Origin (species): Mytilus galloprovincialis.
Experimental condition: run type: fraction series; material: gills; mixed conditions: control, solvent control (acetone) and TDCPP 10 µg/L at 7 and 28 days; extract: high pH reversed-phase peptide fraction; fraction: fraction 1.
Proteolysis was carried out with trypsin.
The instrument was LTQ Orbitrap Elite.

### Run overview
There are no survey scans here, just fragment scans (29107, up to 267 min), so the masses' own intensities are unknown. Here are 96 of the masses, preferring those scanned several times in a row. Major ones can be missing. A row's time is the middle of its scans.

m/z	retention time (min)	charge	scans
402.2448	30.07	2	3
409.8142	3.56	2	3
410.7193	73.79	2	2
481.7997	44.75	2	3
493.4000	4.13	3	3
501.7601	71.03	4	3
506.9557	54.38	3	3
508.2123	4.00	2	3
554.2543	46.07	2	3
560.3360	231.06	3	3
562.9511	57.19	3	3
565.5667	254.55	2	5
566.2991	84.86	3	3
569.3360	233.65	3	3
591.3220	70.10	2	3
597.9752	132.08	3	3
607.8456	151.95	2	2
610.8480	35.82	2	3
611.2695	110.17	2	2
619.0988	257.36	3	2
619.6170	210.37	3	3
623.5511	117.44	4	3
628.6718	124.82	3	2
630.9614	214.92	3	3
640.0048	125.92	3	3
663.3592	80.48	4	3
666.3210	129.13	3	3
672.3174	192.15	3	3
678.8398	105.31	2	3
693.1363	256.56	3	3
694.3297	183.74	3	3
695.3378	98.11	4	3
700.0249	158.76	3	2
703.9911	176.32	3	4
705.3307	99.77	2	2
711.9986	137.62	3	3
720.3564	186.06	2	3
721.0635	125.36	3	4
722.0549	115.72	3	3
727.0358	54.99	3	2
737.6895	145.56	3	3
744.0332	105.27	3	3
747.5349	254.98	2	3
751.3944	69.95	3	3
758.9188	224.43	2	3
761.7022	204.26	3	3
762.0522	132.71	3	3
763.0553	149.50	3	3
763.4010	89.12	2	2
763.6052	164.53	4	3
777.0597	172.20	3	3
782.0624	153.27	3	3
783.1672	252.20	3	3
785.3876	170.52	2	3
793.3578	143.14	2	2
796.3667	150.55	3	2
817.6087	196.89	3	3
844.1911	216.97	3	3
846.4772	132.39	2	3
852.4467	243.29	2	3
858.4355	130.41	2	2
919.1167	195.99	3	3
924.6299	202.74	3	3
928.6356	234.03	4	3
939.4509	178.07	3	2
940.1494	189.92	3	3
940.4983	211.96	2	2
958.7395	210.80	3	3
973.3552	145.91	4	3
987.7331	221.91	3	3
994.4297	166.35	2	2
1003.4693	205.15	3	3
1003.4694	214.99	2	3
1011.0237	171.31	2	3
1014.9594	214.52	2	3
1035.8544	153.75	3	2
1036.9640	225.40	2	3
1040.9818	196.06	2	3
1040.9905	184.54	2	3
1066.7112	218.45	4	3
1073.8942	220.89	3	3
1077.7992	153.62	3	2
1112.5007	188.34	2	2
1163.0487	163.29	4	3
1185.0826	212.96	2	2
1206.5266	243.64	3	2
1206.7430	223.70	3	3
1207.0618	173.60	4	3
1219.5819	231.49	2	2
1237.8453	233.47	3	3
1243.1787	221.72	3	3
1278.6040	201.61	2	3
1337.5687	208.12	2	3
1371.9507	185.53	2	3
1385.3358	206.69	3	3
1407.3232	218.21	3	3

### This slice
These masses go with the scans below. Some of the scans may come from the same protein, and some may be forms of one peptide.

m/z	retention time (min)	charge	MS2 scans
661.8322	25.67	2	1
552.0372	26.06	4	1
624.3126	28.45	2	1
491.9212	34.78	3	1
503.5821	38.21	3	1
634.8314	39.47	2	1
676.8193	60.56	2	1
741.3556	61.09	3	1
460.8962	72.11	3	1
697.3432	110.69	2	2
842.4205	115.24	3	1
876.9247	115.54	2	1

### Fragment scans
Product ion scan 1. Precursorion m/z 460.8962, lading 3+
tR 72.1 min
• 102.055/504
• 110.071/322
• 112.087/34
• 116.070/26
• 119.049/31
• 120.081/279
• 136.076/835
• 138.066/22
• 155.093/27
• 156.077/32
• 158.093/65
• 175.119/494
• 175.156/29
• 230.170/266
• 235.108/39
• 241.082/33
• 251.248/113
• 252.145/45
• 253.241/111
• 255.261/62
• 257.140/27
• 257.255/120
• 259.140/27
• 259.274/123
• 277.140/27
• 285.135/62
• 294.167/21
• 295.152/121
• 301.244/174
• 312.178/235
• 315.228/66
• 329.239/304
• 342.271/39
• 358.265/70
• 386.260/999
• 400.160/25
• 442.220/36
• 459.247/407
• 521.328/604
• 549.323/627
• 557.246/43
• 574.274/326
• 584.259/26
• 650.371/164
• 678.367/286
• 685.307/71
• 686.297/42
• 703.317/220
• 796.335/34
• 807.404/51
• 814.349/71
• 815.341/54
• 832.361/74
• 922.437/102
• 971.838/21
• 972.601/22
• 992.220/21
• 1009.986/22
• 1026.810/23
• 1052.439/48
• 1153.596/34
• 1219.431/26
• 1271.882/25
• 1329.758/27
Candidate: [+229.1629]-VGYEEDFHR - 99%
Assignments:
  175.12 y(1) +R
  312.18 y(2) +H
  459.25 y(3) +F
  574.27 y(4) +D
  703.32 y(5) +E
  832.36 y(6) +E
  1052.44 y(8) +GY
  329.24 b(1) +[+229.1629]-V
  386.26 b(2) +G
  549.32 b(3) +Y
  678.37 b(4) +E
  807.40 b(5) +E
  922.44 b(6) +D
  158.09 y(1)-NH3
  294.17 y(2)-H2O
  295.15 y(2)-NH3
  442.22 y(3)-NH3
  557.25 y(4)-NH3
  685.31 y(5)-H2O
  686.30 y(5)-NH3
  814.35 y(6)-H2O
  301.24 a(1)
  358.27 a(2)
  521.33 a(3)
  650.37 a(4)
  257.14 int. FH-CO
  285.14 int. FH
  400.16 int. DFH
  102.06 immonium E
  110.07 immonium H
  112.09 immonium R-NH3
  120.08 immonium F
  136.08 immonium Y
  230.17 tag ion

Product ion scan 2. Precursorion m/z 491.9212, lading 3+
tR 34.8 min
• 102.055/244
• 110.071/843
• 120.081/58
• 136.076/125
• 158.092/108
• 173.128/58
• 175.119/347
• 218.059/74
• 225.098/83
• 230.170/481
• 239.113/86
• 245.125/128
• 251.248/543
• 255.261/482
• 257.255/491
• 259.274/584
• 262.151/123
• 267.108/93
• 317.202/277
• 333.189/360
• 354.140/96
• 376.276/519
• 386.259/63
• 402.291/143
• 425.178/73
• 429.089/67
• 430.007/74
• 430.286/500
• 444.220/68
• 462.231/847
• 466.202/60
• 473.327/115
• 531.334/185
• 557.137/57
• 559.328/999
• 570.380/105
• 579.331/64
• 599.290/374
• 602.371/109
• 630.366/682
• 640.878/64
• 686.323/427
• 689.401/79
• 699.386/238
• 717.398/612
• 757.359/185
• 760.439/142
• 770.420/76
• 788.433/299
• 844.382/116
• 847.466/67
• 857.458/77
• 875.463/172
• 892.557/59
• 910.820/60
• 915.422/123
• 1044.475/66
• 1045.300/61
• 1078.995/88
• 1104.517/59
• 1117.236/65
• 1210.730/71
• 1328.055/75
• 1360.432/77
Candidate: [+229.1629]-SIEASASHEASR - 99%
Assignments:
  175.12 y(1) +R
  262.15 y(2) +S
  333.19 y(3) +A
  462.23 y(4) +E
  599.29 y(5) +H
  686.32 y(6) +S
  757.36 y(7) +A
  915.42 y(9) +AS
  1044.48 y(10) +E
  317.20 b(1) +[+229.1629]-S
  430.29 b(2) +I
  559.33 b(3) +E
  630.37 b(4) +A
  717.40 b(5) +S
  788.43 b(6) +A
  875.46 b(7) +S
  158.09 y(1)-NH3
  245.13 y(2)-NH3
  444.22 y(4)-H2O
  699.39 b(5)-H2O
  770.42 b(6)-H2O
  857.46 b(7)-H2O
  402.29 a(2)
  531.33 a(3)
  602.37 a(4)
  689.40 a(5)
  760.44 a(6)
  847.47 a(7)
  225.10 int. SH
  239.11 int. HE-CO
  267.11 int. HE
  354.14 int. SHE
  425.18 int. ASHE
  102.06 immonium E
  110.07 immonium H
  230.17 tag ion

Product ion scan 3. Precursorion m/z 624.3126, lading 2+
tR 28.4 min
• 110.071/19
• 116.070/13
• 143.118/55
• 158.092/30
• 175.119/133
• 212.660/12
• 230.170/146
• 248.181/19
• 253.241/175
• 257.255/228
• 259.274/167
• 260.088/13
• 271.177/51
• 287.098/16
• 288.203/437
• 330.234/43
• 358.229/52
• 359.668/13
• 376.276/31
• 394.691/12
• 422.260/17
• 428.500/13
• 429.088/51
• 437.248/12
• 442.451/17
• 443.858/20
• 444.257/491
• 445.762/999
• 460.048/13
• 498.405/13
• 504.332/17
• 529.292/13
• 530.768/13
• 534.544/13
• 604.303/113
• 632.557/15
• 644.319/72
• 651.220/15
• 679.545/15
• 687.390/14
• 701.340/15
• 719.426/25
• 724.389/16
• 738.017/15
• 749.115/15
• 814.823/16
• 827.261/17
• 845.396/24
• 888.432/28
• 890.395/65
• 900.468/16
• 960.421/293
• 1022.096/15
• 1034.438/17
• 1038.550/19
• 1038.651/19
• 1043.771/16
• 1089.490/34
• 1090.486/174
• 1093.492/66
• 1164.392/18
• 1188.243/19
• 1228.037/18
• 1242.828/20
Candidate: [+229.1629]-QGGGDGSGDIR - 99%
Assignments:
  175.12 y(1) +R
  288.20 y(2) +I
  604.30 y(6)
  890.40 y(10)
  358.23 b(1) +[+229.1629]-Q
  529.29 b(4) +GGG
  644.32 b(5) +D
  701.34 b(6) +G
  845.40 b(8) +SG
  960.42 b(9) +D
  158.09 y(1)-NH3
  271.18 y(2)-NH3
  330.23 a(1)
  260.09 int. DGS
  287.10 int. GGGD
  230.17 tag ion

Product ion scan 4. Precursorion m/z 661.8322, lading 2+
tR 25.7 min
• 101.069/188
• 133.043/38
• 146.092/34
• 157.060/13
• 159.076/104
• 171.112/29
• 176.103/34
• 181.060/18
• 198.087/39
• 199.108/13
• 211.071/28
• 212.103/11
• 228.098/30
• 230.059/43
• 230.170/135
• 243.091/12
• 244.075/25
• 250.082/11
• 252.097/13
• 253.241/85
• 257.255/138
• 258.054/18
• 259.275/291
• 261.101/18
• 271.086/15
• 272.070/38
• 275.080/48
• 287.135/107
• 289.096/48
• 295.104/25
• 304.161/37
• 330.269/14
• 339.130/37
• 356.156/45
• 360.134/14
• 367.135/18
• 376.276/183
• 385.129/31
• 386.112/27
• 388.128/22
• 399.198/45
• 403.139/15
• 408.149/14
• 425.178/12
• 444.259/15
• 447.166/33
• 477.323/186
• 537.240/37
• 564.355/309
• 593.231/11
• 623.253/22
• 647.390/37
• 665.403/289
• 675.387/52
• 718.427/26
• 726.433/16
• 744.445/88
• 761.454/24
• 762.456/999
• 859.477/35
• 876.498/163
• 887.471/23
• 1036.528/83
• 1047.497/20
Candidate: SAQC[+57.0215]NPTSTK[+229.1629] - 99%
Assignments:
  376.28 y(1) +K[+229.1629]
  477.32 y(2) +T
  564.36 y(3) +S
  665.40 y(4) +T
  762.46 y(5) +P
  876.50 y(6) +N
  1036.53 y(7) +C[+57.0215]
  159.08 b(2) +SA
  287.14 b(3) +Q
  447.17 b(4) +C[+57.0215]
  647.39 y(4)-H2O
  744.45 y(5)-H2O
  859.48 y(6)-NH3
  171.11 int. PT-CO
  199.11 int. PT
  212.10 int. NP
  261.10 int. QC[+57.0215]-CO
  275.08 int. C[+57.0215]N
  289.10 int. QC[+57.0215]
  360.13 int. AQC[+57.0215]
  403.14 int. QC[+57.0215]N
  133.04 immonium C(cam)
  230.17 tag ion

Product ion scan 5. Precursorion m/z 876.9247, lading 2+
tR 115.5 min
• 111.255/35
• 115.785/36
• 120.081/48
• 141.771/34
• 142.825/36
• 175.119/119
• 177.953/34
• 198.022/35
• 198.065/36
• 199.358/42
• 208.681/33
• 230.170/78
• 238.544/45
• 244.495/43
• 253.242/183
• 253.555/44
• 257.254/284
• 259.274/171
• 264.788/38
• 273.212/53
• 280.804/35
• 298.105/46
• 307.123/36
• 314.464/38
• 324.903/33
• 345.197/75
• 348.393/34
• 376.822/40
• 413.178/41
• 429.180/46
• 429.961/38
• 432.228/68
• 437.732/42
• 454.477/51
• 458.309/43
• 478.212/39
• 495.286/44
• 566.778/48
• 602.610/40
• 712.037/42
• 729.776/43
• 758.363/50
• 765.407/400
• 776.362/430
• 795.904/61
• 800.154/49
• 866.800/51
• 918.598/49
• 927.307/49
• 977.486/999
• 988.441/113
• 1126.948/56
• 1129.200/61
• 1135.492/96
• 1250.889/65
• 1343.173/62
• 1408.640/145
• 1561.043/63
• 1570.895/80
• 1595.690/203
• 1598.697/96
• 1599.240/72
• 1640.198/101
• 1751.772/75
Candidate: [+229.1629]-DSQTDPDFC[+57.0215]IVAR - 99%
Assignments:
  175.12 y(1) +R
  458.31 y(4) +IVA
  765.41 y(6) +FC[+57.0215]
  977.49 y(8) +PD
  345.20 b(1) +[+229.1629]-D
  432.23 b(2) +S
  776.36 b(5) +QTD
  988.44 b(7) +PD
  120.08 immonium F
  230.17 tag ion

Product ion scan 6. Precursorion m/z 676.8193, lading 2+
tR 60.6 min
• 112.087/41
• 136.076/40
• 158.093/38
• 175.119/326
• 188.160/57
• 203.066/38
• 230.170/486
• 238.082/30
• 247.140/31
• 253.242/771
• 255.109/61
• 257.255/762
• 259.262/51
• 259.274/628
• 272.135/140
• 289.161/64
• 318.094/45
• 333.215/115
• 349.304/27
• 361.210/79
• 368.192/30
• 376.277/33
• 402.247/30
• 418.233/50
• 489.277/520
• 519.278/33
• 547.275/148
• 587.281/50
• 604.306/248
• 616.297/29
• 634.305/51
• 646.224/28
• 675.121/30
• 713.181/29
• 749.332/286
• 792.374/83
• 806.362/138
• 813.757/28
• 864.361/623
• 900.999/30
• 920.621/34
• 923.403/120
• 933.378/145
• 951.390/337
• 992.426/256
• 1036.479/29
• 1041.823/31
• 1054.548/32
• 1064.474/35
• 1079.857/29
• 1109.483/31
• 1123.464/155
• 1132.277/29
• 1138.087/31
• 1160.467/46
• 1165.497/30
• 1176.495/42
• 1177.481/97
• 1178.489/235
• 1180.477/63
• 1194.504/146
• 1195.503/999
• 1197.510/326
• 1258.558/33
Candidate: [+229.1629]-MGESDDSLNR - 99%
Assignments:
  175.12 y(1) +R
  289.16 y(2) +N
  402.25 y(3) +L
  489.28 y(4) +S
  604.31 y(5) +D
  806.36 y(7) +SD
  992.43 y(9) +GE
  361.21 b(1) +[+229.1629]-M
  418.23 b(2) +G
  547.28 b(3) +E
  634.31 b(4) +S
  749.33 b(5) +D
  864.36 b(6) +D
  951.39 b(7) +S
  1064.47 b(8) +L
  158.09 y(1)-NH3
  272.14 y(2)-NH3
  587.28 y(5)-NH3
  616.30 b(4)-H2O
  933.38 b(7)-H2O
  333.22 a(1)
  519.28 a(3)
  1036.48 a(8)
  318.09 int. SDD
  112.09 immonium R-NH3
  230.17 tag ion

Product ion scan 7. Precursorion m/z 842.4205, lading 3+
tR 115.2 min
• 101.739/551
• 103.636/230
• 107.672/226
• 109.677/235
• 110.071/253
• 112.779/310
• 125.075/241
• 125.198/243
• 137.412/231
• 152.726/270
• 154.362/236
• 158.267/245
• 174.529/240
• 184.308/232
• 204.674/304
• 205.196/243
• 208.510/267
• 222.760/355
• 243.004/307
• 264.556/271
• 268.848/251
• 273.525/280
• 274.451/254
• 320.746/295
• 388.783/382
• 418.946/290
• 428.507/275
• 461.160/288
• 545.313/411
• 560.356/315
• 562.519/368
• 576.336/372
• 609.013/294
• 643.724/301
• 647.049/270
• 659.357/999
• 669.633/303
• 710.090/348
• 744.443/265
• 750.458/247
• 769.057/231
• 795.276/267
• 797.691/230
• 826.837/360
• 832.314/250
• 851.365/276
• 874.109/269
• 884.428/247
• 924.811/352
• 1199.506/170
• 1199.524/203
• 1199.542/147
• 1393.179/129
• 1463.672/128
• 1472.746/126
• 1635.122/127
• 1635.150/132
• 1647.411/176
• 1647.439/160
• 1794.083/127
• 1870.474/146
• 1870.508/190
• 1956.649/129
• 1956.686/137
Candidate: [+229.1629]-EVSNIQGQLQDAENSHLEER - 60%
Assignments:
  884.43 y(7)
  1199.52 y(10) +DAE
  545.31 b(3) +[+229.1629]-EVS
  659.36 b(4) +N
  110.07 immonium H

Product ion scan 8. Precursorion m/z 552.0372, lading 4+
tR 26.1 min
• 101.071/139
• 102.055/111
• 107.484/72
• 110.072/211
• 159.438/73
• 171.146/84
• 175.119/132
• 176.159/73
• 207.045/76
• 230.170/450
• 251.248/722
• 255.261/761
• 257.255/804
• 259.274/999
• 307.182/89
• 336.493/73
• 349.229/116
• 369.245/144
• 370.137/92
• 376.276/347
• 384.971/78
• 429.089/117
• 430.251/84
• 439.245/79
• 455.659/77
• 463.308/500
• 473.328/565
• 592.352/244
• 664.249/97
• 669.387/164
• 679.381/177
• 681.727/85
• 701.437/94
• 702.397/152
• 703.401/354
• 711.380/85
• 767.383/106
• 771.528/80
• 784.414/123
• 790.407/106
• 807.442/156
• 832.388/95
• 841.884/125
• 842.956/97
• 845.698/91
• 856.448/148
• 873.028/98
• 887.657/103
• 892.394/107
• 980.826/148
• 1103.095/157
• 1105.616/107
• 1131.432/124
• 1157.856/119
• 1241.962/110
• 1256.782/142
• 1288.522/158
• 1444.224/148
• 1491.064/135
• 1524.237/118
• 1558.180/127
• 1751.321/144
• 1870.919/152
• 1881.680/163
Candidate: [+229.1629]-RPADDQNRTDQSESK[+229.1629] - 98%
Assignments:
  376.28 y(1) +K[+229.1629]
  463.31 y(2) +S
  592.35 y(3) +E
  679.38 y(4) +S
  807.44 y(5) +Q
  669.39 b(4)
  784.41 b(5) +D
  767.38 b(5)-NH3
  101.07 immonium Q
  102.06 immonium E
  230.17 tag ion

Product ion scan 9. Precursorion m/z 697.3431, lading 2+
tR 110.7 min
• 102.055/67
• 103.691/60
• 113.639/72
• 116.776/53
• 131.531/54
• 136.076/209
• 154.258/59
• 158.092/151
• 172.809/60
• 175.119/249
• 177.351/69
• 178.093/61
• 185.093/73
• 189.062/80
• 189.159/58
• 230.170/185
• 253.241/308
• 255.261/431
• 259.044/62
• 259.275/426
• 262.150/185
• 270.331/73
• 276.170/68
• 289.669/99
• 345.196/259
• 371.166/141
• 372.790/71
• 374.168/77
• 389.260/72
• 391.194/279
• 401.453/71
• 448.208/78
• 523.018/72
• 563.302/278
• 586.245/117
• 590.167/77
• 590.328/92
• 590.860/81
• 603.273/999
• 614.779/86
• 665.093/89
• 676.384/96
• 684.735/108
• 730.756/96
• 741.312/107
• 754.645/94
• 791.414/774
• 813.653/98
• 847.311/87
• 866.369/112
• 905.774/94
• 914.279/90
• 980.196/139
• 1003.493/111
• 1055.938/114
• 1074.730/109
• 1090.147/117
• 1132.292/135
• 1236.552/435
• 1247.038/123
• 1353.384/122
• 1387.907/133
Candidate: [+229.1629]-DFALDPDESR - 99%
Assignments:
  175.12 y(1) +R
  262.15 y(2) +S
  391.19 y(3) +E
  603.27 y(5) +PD
  345.20 b(1) +[+229.1629]-D
  563.30 b(3) +FA
  676.38 b(4) +L
  791.41 b(5) +D
  1003.49 b(7) +PD
  158.09 y(1)-NH3
  374.17 y(3)-NH3
  586.25 y(5)-NH3
  102.06 immonium E
  230.17 tag ion

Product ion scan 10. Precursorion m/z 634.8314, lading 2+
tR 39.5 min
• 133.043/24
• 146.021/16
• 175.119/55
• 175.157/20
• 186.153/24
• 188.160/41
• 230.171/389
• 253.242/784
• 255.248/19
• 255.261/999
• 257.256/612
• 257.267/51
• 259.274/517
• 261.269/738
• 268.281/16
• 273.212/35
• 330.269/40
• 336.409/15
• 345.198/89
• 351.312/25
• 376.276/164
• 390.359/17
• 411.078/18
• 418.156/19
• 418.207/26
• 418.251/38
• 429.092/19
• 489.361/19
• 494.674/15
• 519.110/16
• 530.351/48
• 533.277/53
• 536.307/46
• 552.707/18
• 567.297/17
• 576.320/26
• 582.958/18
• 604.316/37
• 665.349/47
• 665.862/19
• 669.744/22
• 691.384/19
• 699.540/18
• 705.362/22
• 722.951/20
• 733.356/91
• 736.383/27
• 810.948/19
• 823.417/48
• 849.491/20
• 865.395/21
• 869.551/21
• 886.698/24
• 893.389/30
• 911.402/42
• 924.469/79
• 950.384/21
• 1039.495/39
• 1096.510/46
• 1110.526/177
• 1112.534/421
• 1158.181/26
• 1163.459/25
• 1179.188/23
Candidate: [+229.1629]-DTSAEC[+57.0215]K[+229.1629] - 90%
Assignments:
  376.28 y(1) +K[+229.1629]
  536.31 y(2) +C[+57.0215]
  665.35 y(3) +E
  736.38 y(4) +A
  823.42 y(5) +S
  924.47 y(6) +T
  345.20 b(1) +[+229.1629]-D
  533.28 b(3) +TS
  604.32 b(4) +A
  733.36 b(5) +E
  893.39 b(6) +C[+57.0215]
  418.25 a(2)
  576.32 a(4)
  705.36 a(5)
  865.40 a(6)
  133.04 immonium C(cam)
  230.17 tag ion

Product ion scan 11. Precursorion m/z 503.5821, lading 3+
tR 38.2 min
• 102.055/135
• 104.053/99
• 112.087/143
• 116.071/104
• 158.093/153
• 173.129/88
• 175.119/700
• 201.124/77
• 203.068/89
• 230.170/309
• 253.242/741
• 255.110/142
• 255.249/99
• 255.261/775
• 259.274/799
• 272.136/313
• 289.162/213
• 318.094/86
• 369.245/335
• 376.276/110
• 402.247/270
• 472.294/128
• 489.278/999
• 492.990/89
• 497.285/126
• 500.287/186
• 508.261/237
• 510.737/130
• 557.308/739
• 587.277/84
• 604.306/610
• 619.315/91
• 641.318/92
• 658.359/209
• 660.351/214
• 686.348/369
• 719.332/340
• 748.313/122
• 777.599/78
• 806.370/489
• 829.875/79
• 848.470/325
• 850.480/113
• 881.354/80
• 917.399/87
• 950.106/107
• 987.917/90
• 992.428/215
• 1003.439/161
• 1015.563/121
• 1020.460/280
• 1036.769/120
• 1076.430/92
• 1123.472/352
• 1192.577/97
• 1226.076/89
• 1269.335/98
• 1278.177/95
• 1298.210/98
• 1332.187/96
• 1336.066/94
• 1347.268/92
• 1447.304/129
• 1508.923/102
Relative to scan 6, this peptide measures about 156.10 Da heavier. The peaks in common include scan 6's y(1), y(2), y(3), y(4), y(5), y(7) and y(9). Shifted by that mass: scan 6's b(6) to 1020.46 (b(7) here).
Candidate: [+229.1629]-RMGESDDSLNR - 99%
Assignments:
  175.12 y(1) +R
  289.16 y(2) +N
  402.25 y(3) +L
  489.28 y(4) +S
  604.31 y(5) +D
  719.33 y(6) +D
  806.37 y(7) +S
  992.43 y(9) +GE
  1123.47 y(10) +M
  1020.46 b(7)
  510.74 b(7)++
  158.09 y(1)-NH3
  272.14 y(2)-NH3
  587.28 y(5)-NH3
  917.40 y(8)-H2O
  500.29 b(2)-NH3
  557.31 b(3)-NH3
  686.35 b(4)-NH3
  1003.44 b(7)-NH3
  173.13 int. SL-CO
  201.12 int. SL
  203.07 int. SD
  318.09 int. SDD
  102.06 immonium E
  104.05 immonium M
  112.09 immonium R-NH3
  230.17 tag ion

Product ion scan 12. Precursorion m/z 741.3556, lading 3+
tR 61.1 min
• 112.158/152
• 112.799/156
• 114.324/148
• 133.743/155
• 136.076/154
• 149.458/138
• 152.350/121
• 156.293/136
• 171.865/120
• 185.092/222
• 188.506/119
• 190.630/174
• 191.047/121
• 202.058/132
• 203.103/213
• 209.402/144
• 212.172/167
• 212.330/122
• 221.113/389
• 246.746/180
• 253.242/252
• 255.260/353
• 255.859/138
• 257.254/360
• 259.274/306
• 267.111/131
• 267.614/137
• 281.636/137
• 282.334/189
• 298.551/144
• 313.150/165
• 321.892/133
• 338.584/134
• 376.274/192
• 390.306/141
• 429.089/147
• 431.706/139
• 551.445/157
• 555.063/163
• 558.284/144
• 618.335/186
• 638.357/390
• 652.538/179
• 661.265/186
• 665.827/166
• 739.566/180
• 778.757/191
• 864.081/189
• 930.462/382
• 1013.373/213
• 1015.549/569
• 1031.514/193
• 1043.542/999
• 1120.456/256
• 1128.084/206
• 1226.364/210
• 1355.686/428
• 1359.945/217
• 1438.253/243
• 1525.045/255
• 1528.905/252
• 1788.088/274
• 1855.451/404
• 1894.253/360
Candidate: [+229.1629]-RHDEYLPTNSEGNSATTT - 65%
Assignments:
  221.11 y(2) +TT
  638.36 b(3) +[+229.1629]-RHD
  930.46 b(5) +EY
  1043.54 b(6) +L
  1355.69 b(9) +PTN
  203.10 y(2)-H2O
  1015.55 a(6)
  313.15 int. PTN
  136.08 immonium Y

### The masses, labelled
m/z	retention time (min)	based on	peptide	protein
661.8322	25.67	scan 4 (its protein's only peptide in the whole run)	SAQC[+57.0215]NPTSTK[+229.1629]	Uncharacterized protein (A0A8B6FVG8) (rests on one peptide)
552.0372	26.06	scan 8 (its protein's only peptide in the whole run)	[+229.1629]-RPADDQNRTDQSESK[+229.1629]	mRNA (guanine-N(7))-methyltransferase (A0A8B6EWS1) (rests on one peptide)
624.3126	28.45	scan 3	[+229.1629]-QGGGDGSGDIR	Major vault protein (A0A8B6H5L2)
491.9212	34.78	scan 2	[+229.1629]-SIEASASHEASR	Major vault protein (A0A8B6H5L2)
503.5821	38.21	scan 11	[+229.1629]-RMGESDDSLNR	40S ribosomal protein S21 (A0A8B6CK63)
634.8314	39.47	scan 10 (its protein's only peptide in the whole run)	[+229.1629]-DTSAEC[+57.0215]K[+229.1629]	Uncharacterized protein (A0A8B6FSI9) (rests on one peptide)
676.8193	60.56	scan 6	[+229.1629]-MGESDDSLNR	40S ribosomal protein S21 (A0A8B6CK63)
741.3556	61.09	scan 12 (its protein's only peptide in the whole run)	[+229.1629]-RHDEYLPTNSEGNSATTT (uncertain)	Uncharacterized protein (A0A8B6HH42), if the peptide is right (rests on one peptide)
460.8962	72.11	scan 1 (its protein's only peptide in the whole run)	[+229.1629]-VGYEEDFHR	Luc7-like protein 3 (A0A8B6GR16) (rests on one peptide)
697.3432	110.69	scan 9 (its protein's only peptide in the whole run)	[+229.1629]-DFALDPDESR	CCR4-NOT transcription complex subunit 1 (A0A140D2R8) (rests on one peptide)
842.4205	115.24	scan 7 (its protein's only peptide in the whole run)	[+229.1629]-EVSNIQGQLQDAENSHLEER (uncertain)	Sarcolemmal membrane-associated protein (A0A8B6FWP6), if the peptide is right (rests on one peptide)
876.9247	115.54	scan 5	[+229.1629]-DSQTDPDFC[+57.0215]IVAR	phosphoenolpyruvate mutase (A0A8B6HP01)

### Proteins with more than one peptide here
- Scans 2 and 3: 2 peptides of Major vault protein (MGAL_10B015705, A0A8B6H5L2). These scans cover residues 265-275 and 497-508 of its 684 residues.
- Scans 6 and 11: 2 peptides of 40S ribosomal protein S21 (MGAL_10B049522, A0A8B6CK63). These scans cover residues 61-71 of its 83 residues.